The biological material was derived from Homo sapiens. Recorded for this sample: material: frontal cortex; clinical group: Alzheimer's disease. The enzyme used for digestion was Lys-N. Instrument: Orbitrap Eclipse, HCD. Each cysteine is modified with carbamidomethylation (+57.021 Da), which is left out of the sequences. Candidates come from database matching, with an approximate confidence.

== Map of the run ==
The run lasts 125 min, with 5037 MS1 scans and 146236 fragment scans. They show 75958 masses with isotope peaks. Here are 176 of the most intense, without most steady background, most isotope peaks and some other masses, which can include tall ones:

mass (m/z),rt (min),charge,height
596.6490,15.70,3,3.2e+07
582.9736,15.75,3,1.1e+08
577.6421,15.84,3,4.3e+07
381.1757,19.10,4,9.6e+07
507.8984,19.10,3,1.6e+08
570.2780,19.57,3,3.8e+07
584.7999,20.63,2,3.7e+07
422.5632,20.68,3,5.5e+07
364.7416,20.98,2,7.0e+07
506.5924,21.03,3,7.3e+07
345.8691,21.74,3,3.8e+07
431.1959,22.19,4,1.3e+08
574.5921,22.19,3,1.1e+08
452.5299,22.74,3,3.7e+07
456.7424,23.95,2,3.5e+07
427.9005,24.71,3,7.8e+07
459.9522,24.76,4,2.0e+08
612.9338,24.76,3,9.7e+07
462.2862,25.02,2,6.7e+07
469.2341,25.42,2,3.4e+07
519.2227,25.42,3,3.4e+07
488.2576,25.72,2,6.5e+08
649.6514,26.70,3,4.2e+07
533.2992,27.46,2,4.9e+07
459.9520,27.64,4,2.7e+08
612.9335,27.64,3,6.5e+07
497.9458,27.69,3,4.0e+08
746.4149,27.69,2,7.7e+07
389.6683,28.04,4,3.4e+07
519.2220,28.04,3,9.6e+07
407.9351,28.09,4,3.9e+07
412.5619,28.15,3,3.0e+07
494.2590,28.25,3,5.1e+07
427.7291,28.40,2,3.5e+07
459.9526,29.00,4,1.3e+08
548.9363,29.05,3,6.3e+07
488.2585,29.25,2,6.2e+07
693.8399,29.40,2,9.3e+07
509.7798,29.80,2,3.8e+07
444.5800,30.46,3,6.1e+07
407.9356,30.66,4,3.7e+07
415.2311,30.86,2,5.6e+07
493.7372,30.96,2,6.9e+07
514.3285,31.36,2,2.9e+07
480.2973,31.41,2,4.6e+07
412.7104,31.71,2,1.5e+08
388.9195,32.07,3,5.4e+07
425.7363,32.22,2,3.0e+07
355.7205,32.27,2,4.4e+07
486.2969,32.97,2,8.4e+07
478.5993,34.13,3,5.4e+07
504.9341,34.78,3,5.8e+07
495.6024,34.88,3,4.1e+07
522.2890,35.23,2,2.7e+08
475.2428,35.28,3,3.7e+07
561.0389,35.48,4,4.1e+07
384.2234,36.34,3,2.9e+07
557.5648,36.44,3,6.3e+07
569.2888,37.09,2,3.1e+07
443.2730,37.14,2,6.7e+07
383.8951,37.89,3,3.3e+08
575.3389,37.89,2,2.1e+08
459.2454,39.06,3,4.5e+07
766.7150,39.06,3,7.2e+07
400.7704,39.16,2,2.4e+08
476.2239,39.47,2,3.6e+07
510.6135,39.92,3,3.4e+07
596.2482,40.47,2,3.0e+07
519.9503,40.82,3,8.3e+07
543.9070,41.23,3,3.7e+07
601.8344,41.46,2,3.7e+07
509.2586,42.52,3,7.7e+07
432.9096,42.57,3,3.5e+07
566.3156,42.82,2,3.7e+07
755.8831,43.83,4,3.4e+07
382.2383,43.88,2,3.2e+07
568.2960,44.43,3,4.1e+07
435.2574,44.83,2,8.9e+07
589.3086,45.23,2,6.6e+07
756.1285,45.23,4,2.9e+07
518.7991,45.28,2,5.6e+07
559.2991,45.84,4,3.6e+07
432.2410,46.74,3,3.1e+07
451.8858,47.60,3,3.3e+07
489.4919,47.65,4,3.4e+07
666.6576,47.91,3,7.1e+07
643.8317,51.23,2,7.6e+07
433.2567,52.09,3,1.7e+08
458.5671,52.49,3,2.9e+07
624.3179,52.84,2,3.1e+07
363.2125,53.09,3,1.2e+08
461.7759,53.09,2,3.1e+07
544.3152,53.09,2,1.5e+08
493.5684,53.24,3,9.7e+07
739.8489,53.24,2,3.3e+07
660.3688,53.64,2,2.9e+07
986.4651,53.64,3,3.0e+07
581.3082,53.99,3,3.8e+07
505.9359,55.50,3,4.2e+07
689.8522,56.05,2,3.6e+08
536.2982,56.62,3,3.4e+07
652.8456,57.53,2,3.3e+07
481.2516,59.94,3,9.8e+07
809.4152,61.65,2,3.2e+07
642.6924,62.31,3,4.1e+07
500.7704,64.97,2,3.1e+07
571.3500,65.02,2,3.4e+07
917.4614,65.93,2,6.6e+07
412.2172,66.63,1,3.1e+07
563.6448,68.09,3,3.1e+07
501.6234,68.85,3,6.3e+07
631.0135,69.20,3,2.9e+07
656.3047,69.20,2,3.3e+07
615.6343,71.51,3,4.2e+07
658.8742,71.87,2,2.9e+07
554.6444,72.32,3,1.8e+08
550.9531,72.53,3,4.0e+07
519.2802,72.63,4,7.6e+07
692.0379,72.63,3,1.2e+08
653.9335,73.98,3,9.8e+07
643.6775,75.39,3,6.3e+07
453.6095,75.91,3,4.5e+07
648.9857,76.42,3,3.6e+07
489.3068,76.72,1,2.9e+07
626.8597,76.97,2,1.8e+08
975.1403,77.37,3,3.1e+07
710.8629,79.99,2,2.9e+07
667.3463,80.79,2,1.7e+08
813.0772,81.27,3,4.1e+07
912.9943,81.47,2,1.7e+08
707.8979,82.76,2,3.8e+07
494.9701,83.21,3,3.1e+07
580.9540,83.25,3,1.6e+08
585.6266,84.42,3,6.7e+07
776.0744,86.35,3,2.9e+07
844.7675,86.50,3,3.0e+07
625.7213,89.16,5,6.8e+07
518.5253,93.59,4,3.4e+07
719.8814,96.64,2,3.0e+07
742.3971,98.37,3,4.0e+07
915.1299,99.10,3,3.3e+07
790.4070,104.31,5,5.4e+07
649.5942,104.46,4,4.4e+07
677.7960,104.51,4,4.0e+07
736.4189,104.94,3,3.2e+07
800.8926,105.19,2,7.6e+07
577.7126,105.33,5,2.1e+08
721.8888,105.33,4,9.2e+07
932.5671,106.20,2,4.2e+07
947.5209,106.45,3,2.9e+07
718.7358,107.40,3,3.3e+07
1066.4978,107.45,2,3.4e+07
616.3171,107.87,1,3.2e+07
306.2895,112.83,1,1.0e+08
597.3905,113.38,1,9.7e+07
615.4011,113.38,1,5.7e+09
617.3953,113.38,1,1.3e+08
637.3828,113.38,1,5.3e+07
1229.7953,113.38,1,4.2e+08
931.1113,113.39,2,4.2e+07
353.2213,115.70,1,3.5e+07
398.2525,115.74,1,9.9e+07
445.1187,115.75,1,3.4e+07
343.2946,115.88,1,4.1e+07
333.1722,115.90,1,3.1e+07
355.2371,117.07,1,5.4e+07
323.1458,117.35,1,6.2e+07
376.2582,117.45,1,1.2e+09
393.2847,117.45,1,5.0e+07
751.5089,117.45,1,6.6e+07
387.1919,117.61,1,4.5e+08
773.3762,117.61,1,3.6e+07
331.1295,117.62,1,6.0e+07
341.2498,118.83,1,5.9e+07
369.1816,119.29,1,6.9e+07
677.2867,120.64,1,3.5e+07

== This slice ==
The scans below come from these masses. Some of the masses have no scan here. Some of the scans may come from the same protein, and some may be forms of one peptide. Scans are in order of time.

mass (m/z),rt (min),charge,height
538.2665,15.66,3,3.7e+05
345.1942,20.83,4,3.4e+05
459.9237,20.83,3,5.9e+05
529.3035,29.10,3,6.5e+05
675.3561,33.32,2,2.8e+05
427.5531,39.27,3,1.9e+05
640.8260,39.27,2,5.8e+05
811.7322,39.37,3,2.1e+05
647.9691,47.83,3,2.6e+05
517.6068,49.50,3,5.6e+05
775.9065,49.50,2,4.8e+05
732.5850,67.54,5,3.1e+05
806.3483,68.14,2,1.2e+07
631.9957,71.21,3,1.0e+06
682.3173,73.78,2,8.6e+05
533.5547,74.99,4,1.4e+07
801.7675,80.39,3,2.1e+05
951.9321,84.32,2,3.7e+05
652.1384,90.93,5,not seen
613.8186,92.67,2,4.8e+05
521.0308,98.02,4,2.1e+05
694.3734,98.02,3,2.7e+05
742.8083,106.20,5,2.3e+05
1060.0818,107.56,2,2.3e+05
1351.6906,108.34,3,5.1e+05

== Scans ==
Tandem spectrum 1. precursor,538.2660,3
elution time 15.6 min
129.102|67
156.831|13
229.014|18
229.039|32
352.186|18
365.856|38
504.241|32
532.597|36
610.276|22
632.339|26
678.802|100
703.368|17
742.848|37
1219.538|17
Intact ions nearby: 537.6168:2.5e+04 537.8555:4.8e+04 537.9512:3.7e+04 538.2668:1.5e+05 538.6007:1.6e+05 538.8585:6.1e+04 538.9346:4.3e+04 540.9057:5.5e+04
Rank 1: KKHEEEEAKAERE
Match confidence: 99%
Could also be: none
Fragment ions: 504.241 (y4), 632.339 (y5), 703.368 (y6), 352.186 (y6(2+)), 1219.538 (y10), 610.276 (y10(2+)), 678.802 (y11(2+)), 742.848 (y12(2+)), 129.102 (b2(2+)), 532.597 (precursor-17(3+))

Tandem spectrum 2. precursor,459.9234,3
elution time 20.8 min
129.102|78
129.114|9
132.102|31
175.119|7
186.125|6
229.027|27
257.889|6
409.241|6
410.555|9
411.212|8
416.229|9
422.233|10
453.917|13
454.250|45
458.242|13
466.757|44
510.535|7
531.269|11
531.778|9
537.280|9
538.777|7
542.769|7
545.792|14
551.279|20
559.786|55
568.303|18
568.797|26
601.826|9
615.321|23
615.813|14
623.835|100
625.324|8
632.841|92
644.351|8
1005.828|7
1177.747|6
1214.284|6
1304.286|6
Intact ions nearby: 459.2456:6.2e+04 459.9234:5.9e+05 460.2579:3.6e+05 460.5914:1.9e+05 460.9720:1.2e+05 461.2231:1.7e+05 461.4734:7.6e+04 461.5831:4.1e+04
Rank 1: KQTRRFDEGKL
Match confidence: 98%
Could also be: none
Fragment ions: 132.102 (y1), 625.324 (y10(2+)), 409.241 (b6(2+)), 466.757 (b7(2+)), 531.269 (b8(2+)), 559.786 (b9(2+)), 623.835 (b10(2+)), 458.242 (b7-17(2+)), 551.279 (b9-17(2+)), 615.321 (b10-17(2+)), 453.917 (precursor-18(3+)), 454.250 (precursor-17(3+)), 129.114 (imm. R)

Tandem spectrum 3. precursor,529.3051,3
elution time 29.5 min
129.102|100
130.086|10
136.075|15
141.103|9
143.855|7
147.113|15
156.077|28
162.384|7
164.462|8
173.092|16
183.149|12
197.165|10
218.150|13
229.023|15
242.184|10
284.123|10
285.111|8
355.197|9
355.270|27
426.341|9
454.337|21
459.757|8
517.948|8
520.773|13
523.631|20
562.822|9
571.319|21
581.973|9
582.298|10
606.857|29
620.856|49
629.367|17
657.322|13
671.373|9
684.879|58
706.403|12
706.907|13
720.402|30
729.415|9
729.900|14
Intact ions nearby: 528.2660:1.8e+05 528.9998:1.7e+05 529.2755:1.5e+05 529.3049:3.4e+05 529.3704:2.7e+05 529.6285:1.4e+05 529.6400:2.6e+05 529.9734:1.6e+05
Rank 1: KRLDRLEETVQAK
Match confidence: 90%
Could also be: none
Fragment ions: 147.113 (y1), 218.150 (y2), 729.415 (y12(2+)), 571.319 (b9(2+)), 620.856 (b10(2+)), 684.879 (b11(2+)), 720.402 (b12(2+)), 129.102 (y1-18), 130.086 (y1-17), 523.631 (precursor-17(3+))

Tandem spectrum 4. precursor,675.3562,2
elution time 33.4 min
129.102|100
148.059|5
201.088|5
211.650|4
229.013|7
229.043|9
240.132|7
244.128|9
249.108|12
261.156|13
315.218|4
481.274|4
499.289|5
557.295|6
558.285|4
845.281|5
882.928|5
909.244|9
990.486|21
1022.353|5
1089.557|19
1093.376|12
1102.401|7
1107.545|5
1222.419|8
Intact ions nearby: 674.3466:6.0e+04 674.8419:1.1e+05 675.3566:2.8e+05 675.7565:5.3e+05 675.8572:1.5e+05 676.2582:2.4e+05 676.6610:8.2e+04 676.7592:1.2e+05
Rank 1: KGPSYGLSAEVKN
Match confidence: 60%
Could also be: none
Fragment ions: 261.156 (y2), 990.486 (b10), 1089.557 (b11), 244.128 (y2-17)

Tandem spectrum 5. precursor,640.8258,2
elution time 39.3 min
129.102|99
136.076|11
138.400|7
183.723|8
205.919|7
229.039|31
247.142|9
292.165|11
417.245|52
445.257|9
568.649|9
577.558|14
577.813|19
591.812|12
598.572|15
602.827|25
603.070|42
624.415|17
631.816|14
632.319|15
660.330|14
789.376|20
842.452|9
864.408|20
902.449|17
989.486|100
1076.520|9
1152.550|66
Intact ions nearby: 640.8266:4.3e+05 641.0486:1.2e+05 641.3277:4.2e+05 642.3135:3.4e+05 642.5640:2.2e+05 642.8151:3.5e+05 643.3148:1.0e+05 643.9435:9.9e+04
Rank 1: KYSLEQDIRE
Match confidence: 99%
Could also be: none
Fragment ions: 417.245 (y3), 660.330 (y5), 789.376 (y6), 902.449 (y7), 989.486 (y8), 1152.550 (y9), 292.165 (b2), 864.408 (b7), 631.816 (precursor-18(2+)), 632.319 (precursor-17(2+)), 136.076 (imm. Y)

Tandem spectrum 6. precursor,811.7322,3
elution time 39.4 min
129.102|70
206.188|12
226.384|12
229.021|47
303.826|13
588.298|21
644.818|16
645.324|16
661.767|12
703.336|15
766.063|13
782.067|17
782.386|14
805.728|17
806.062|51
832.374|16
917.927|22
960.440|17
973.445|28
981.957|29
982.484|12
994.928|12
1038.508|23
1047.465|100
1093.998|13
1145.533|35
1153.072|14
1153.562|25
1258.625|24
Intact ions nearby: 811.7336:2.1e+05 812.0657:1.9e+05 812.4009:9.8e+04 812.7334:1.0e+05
Rank 1: KTQIQSQESDLKSQEDDLNRA
Match confidence: 90%
Could also be: none
Fragment ions: 703.336 (y6), 832.374 (y7), 960.440 (y8), 1047.465 (y9), 588.298 (y10(2+)), 644.818 (y11(2+)), 917.927 (y16(2+)), 981.957 (y17(2+)), 1038.508 (y18(2+)), 1145.533 (b10), 1258.625 (b11), 973.445 (y17-17(2+)), 1093.998 (y19-17(2+)), 805.728 (precursor-18(3+)), 806.062 (precursor-17(3+)), 645.324 (y11(2+) M+1)

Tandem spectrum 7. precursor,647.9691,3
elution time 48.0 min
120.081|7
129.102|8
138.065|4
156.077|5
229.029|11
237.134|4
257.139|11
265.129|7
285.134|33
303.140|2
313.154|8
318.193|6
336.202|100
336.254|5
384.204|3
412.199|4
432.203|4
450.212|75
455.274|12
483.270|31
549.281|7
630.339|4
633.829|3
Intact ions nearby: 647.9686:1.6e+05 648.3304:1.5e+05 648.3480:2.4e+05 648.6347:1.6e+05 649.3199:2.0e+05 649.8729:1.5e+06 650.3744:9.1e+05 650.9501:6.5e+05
Rank 1: none found

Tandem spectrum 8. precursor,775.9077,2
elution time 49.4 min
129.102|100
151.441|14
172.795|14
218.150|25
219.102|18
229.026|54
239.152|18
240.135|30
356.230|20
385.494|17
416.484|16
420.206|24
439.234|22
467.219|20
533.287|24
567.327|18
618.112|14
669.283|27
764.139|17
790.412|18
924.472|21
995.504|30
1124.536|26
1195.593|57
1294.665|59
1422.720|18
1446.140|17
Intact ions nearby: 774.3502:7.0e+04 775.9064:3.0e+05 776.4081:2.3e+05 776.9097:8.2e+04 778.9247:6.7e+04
Rank 1: KQVAEAYEVLSDAK
Match confidence: 99%
Could also be: none
Fragment ions: 218.150 (y2), 420.206 (y4), 533.287 (y5), 924.472 (y8), 995.504 (y9), 1124.536 (y10), 1195.593 (y11), 1294.665 (y12), 1422.720 (y13), 356.230 (b3), 790.412 (b7), 129.102 (y1-18), 239.152 (b2-18), 240.135 (b2-17)

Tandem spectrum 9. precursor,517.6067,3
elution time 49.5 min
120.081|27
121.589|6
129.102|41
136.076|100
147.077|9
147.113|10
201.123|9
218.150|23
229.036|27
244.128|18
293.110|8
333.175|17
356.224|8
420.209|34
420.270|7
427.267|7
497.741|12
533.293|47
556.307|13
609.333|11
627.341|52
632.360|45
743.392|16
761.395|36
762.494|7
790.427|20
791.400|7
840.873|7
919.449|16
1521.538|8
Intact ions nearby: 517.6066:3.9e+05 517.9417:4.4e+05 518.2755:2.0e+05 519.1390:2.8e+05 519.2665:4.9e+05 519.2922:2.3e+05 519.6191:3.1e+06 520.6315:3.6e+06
The same neutral mass as scan 8, at another charge and at about the same time. Recurring here: scan 8's b3, y2, y4 and y5.
Rank 1: KQVAEAYEVLSDAK
Match confidence: 99%
Could also be: none
Fragment ions: 147.113 (y1), 218.150 (y2), 333.175 (y3), 420.209 (y4), 533.293 (y5), 632.360 (y6), 761.395 (y7), 356.224 (b3), 427.267 (b4), 556.307 (b5), 627.341 (b6), 919.449 (b8), 129.102 (y1-18), 201.123 (y2-17), 743.392 (y7-18), 120.081 (b2-18(2+)), 609.333 (b6-18), 293.110 (internal-YE), 136.076 (imm. Y)

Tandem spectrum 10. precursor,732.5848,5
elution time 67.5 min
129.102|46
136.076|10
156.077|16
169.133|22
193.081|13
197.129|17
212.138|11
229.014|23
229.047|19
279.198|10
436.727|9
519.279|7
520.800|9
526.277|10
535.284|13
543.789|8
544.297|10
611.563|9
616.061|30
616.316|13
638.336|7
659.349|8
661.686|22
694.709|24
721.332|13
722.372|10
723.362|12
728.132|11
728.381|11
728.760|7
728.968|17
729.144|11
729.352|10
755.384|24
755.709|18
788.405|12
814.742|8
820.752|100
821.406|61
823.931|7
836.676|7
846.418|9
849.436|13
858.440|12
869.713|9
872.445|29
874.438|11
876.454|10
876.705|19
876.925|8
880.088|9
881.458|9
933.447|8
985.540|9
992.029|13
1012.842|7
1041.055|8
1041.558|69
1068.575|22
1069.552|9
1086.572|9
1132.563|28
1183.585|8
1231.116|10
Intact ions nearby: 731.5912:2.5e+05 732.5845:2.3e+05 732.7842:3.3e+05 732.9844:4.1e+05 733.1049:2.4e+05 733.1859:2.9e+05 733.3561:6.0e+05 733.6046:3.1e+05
Rank 1: KLATQSNEITIPVTFESRAQLGGPEAAKSDETAAK
Match confidence: 90%
Could also be: none
Fragment ions: 519.279 (y5), 721.332 (y7), 849.436 (y8), 1132.563 (y22(2+)), 755.384 (y22(3+)), 788.405 (y23(3+)), 820.752 (y24(3+)), 858.440 (y25(3+)), 872.445 (b8), 436.727 (b8(2+)), 985.540 (b9), 1086.572 (b10), 543.789 (b10(2+)), 129.102 (y1-18), 1068.575 (b10-18), 1069.552 (b10-17), 535.284 (b10-17(2+)), 728.968 (precursor-18(5+))

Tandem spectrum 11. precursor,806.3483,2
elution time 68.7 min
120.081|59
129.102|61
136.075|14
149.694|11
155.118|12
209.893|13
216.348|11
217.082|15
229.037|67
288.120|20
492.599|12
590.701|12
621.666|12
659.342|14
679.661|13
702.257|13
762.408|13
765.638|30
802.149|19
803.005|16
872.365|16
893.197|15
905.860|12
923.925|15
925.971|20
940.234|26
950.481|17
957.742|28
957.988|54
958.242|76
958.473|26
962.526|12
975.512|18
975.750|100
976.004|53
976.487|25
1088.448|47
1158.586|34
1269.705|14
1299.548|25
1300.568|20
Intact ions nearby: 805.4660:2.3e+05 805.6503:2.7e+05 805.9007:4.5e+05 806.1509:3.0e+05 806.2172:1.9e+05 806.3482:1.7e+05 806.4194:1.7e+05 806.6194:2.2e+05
Rank 1: no reliable match

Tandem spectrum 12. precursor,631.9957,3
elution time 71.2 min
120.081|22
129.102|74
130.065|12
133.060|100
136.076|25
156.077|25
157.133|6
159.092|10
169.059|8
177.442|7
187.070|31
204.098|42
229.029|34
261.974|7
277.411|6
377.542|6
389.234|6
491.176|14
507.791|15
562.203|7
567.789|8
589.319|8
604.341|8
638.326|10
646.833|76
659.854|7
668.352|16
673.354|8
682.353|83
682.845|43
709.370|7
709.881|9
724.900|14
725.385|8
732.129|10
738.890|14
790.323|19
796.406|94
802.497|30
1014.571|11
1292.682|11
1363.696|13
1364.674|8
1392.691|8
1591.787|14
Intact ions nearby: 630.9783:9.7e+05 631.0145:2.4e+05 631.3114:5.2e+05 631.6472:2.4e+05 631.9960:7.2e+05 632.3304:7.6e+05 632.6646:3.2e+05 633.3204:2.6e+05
Rank 1: KAYVRLAPDYDALDVAN
Match confidence: 99%
Could also be: none
Fragment ions: 133.060 (y1), 204.098 (y2), 802.497 (b7), 1014.571 (b9), 507.791 (b9(2+)), 589.319 (b10(2+)), 646.833 (b11(2+)), 1363.696 (b12), 682.353 (b12(2+)), 738.890 (b13(2+)), 1591.787 (b14), 796.406 (b14(2+)), 187.070 (y2-17), 638.326 (b11-17(2+)), 673.354 (b12-18(2+)), 491.176 (internal-PDYD), 136.076 (imm. Y)

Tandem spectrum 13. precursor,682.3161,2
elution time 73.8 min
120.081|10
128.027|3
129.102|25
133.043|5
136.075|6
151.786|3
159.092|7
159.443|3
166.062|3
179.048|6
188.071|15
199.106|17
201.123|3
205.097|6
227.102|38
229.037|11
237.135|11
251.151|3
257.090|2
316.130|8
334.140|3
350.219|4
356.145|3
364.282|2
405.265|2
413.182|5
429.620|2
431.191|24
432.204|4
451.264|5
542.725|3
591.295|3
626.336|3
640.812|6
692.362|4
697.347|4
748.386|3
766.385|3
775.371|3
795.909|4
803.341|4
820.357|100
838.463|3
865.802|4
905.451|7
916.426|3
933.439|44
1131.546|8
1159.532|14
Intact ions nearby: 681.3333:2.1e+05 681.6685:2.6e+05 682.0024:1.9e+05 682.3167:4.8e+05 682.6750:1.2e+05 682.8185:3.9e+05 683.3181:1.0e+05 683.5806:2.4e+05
Rank 1: RFASENDLPEW
Match confidence: 99%
Could also be: none
Fragment ions: 205.097 (y1), 334.140 (y2), 431.191 (y3), 820.357 (b7), 933.439 (b8), 1159.532 (b10), 316.130 (y2-18), 413.182 (y3-18), 905.451 (a8), 1131.546 (a10), 199.106 (internal-PE-28), 227.102 (internal-PE), 120.081 (imm. F), 159.092 (imm. W)

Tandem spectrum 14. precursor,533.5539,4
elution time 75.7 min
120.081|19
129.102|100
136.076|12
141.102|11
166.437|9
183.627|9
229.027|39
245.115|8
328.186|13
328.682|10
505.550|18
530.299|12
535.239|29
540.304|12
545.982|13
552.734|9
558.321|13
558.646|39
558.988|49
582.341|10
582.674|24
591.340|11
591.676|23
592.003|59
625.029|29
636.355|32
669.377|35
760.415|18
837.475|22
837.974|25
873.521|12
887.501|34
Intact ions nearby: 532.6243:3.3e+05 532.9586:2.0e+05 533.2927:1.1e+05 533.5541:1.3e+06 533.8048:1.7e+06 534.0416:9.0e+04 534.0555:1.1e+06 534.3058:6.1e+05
Rank 1: unassigned

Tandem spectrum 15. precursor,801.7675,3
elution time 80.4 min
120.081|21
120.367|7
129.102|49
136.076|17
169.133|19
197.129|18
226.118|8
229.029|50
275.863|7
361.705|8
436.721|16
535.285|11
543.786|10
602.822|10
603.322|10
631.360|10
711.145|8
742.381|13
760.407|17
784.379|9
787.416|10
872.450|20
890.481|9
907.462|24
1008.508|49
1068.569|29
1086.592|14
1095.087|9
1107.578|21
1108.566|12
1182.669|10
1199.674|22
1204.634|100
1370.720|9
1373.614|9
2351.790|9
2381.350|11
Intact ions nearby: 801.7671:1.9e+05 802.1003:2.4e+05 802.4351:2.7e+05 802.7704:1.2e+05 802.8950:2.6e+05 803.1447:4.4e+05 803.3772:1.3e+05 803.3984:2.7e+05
Compared with scan 10, the neutral mass is about 1255.61 Da lighter. The peaks in common include scan 10's b8, b8(2+), b10 and b10(2+).
Rank 1: KLATQSNEITIPVTFESRAQLG
Match confidence: 90%
Could also be: none
Fragment ions: 631.360 (y6), 760.407 (y7), 907.462 (y8), 1008.508 (y9), 1107.578 (y10), 1204.634 (y11), 602.822 (y11(2+)), 872.450 (b8), 436.721 (b8(2+)), 1086.592 (b10), 543.786 (b10(2+)), 1199.674 (b11), 742.381 (y7-18), 1068.569 (b10-18), 535.285 (b10-17(2+)), 169.133 (internal-PV-28), 197.129 (internal-PV), 120.081 (imm. F), 603.322 (y11(2+) M+1)

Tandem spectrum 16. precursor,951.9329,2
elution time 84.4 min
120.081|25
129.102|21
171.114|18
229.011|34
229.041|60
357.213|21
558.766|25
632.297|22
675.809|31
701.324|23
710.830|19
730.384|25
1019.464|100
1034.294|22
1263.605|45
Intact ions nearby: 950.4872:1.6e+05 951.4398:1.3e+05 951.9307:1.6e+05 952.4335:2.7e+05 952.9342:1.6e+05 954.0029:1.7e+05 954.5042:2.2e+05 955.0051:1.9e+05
Rank 1: KLDPFESSDPFSSSSVSS
Match confidence: 90%
Could also be: none
Fragment ions: 357.213 (b3), 730.384 (b6), 1019.464 (b9), 558.766 (b10(2+)), 1263.605 (b11), 632.297 (b11(2+)), 675.809 (b12(2+)), 710.830 (b13-17(2+)), 120.081 (imm. F)

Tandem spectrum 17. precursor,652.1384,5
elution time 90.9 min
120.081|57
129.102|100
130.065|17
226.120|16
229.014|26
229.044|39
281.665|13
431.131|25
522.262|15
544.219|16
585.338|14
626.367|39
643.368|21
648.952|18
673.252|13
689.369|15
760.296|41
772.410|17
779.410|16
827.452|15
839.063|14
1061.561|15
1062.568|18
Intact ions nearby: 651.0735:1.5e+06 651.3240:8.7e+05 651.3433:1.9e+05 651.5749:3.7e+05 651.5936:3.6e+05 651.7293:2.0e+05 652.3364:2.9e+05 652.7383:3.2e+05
Rank 1: unassigned

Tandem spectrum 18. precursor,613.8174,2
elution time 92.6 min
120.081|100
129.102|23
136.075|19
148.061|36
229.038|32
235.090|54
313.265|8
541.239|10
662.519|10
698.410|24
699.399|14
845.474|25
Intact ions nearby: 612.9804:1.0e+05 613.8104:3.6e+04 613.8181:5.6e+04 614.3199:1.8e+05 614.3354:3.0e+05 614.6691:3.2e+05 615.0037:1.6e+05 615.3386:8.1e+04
Rank 1: KLLDEVFFSE
Match confidence: 90%
Could also be: none
Fragment ions: 148.061 (y1), 235.090 (y2), 698.410 (b6), 845.474 (b7), 120.081 (imm. F)

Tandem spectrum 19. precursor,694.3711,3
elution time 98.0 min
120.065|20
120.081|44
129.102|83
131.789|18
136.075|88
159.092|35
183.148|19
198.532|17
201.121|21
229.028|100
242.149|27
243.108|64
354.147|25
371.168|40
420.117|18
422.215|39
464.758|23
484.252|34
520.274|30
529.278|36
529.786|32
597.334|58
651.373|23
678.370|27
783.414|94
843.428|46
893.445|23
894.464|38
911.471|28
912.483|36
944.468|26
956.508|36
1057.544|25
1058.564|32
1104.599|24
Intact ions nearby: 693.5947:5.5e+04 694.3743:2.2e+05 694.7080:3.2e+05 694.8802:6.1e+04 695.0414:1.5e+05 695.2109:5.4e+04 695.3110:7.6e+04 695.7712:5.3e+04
Rank 1: KEKDNIDITLQWLIQHS
Match confidence: 99%
Could also be: none
Fragment ions: 243.108 (y2), 371.168 (y3), 484.252 (y4), 597.334 (y5), 783.414 (y6), 911.471 (y7), 912.483 (y15(2+)), 843.428 (b7), 422.215 (b7(2+)), 956.508 (b8), 1057.544 (b9), 529.278 (b9(2+)), 354.147 (y3-17), 520.274 (b9-18(2+)), 242.149 (internal-LQ), 159.092 (imm. W)

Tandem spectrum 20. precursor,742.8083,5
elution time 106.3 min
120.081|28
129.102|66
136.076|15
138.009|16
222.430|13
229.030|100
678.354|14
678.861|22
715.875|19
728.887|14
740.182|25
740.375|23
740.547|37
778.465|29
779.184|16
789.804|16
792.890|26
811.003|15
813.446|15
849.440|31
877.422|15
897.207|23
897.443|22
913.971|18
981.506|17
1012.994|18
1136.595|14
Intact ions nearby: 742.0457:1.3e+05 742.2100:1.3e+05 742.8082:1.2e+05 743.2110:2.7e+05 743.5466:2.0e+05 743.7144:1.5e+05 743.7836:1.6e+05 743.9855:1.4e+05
Rank 1: KSELNRLQQEETQLEQSIQAGRVQLETIIKSL
Match confidence: 60%
Could also be: none
Fragment ions: 778.465 (y14(2+)), 678.354 (b11(2+)), 728.887 (b12(2+)), 792.890 (b13(2+)), 849.440 (b14(2+)), 913.971 (b15(2+)), 1012.994 (b17-17(2+)), 678.861 (b11(2+) M+1)

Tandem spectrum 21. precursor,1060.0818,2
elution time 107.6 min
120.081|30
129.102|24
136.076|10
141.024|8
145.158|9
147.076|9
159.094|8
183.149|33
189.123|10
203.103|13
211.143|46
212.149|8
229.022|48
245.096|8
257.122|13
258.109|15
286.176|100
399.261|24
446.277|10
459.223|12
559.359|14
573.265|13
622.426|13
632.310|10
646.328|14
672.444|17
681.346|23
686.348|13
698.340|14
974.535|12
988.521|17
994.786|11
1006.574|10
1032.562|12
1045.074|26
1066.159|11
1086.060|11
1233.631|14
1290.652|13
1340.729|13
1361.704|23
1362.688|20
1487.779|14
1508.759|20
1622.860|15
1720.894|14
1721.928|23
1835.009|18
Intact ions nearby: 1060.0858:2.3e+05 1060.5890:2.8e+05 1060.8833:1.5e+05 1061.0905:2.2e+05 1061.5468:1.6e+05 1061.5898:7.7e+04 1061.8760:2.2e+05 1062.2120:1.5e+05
Rank 1: KFVALICEASGGGAFLVLPLG
Match confidence: 99%
Could also be: none
Fragment ions: 189.123 (y2), 286.176 (y3), 399.261 (y4), 446.277 (b4), 559.359 (b5), 672.444 (b6), 1032.562 (b9), 1233.631 (b12), 1290.652 (b13), 1361.704 (b14), 681.346 (b14(2+)), 1508.759 (b15), 1720.894 (b17), 120.081 (imm. F)

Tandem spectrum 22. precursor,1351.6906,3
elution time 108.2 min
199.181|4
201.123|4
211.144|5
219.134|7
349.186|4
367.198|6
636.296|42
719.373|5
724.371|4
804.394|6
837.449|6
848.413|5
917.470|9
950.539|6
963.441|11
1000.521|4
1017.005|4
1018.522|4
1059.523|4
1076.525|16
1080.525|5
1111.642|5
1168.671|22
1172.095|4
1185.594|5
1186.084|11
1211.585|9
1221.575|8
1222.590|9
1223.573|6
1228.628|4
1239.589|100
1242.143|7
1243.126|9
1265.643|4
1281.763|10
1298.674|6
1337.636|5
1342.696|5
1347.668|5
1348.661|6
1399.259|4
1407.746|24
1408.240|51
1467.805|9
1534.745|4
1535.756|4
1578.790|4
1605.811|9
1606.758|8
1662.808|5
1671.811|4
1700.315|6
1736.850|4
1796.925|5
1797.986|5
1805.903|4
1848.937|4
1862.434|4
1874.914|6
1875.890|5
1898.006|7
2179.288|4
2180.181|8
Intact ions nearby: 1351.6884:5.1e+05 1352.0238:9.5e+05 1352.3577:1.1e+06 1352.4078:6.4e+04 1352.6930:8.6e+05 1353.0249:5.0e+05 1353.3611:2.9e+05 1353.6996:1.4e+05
Rank 1: KSDLFQEDLYPPTAGPDPALTAEEWLGGRDAGPLLISL
Match confidence: 90%
Could also be: none
Fragment ions: 219.134 (y2), 1111.642 (y11), 1168.671 (y12), 1281.763 (y13), 1898.006 (y18), 1407.746 (y28(2+)), 719.373 (b6), 848.413 (b7), 963.441 (b8), 1076.525 (b9), 1239.589 (b10), 1534.745 (b13), 1662.808 (b15), 201.123 (y2-18), 1221.575 (b10-18), 211.144 (internal-PL), 367.198 (internal-PPTA), 1408.240 (y28(2+) M+1), 1535.756 (b13 M+1)

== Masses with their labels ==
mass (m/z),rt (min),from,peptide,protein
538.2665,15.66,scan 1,KKHEEEEAKAERE,PSMA4
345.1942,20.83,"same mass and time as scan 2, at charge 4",KQTRRFDEGKL,CNN3
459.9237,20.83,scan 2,KQTRRFDEGKL,CNN3
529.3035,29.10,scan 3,KRLDRLEETVQAK,CORO1A
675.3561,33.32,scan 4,KGPSYGLSAEVKN (uncertain),"CNN3 (or a close relative), if the peptide is right"
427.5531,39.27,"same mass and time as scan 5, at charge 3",KYSLEQDIRE,EPS15L1
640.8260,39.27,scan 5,KYSLEQDIRE,EPS15L1
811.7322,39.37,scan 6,KTQIQSQESDLKSQEDDLNRA,EPS15L1
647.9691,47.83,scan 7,unknown,-
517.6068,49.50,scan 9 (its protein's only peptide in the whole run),KQVAEAYEVLSDAK,DNAJB6 (or a close relative) (rests on one peptide)
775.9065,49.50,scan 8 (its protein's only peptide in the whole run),KQVAEAYEVLSDAK,DNAJB6 (or a close relative) (rests on one peptide)
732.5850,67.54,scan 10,KLATQSNEITIPVTFESRAQLGGPEAAKSDETAAK,HSPB1
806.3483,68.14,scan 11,unknown,-
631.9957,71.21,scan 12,KAYVRLAPDYDALDVAN,RPL23A
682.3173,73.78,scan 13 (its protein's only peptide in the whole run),RFASENDLPEW,RANBP1 (rests on one peptide)
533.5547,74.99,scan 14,unknown,-
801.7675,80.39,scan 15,KLATQSNEITIPVTFESRAQLG,HSPB1
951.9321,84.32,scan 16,KLDPFESSDPFSSSSVSS,EPS15L1
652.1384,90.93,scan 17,unknown,-
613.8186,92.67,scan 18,KLLDEVFFSE,PSMA4
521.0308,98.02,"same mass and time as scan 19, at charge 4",KEKDNIDITLQWLIQHS,ARL8B (or a close relative)
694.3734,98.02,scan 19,KEKDNIDITLQWLIQHS,ARL8B (or a close relative)
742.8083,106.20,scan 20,KSELNRLQQEETQLEQSIQAGRVQLETIIKSL (uncertain),"EPS15L1, if the peptide is right"
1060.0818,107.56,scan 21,KFVALICEASGGGAFLVLPLG,CORO1A
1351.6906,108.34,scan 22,KSDLFQEDLYPPTAGPDPALTAEEWLGGRDAGPLLISL,CORO1A

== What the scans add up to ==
- Scans 1 and 18: 2 peptides of Proteasome subunit alpha type-4 (PSMA4, P25789). These scans cover residues 54-63 and 238-250 of its 261 residues.
- Scans 3, 21 and 22: 3 peptides of Coronin-1A (CORO1A, P31146). These scans cover residues 45-65, 355-392 and 449-461 of its 461 residues.
- Scans 5, 6 and 16: 3 peptides of Epidermal growth factor receptor substrate 15-like 1 (EPS15L1, Q9UBC2). These scans cover residues 400-409, 481-501 and 701-718 of its 864 residues. Scan 20 may belong here too.
- Scans 10 and 15: 2 peptides of Heat shock protein beta-1 (HSPB1, P04792). These scans cover residues 171-205 of its 205 residues.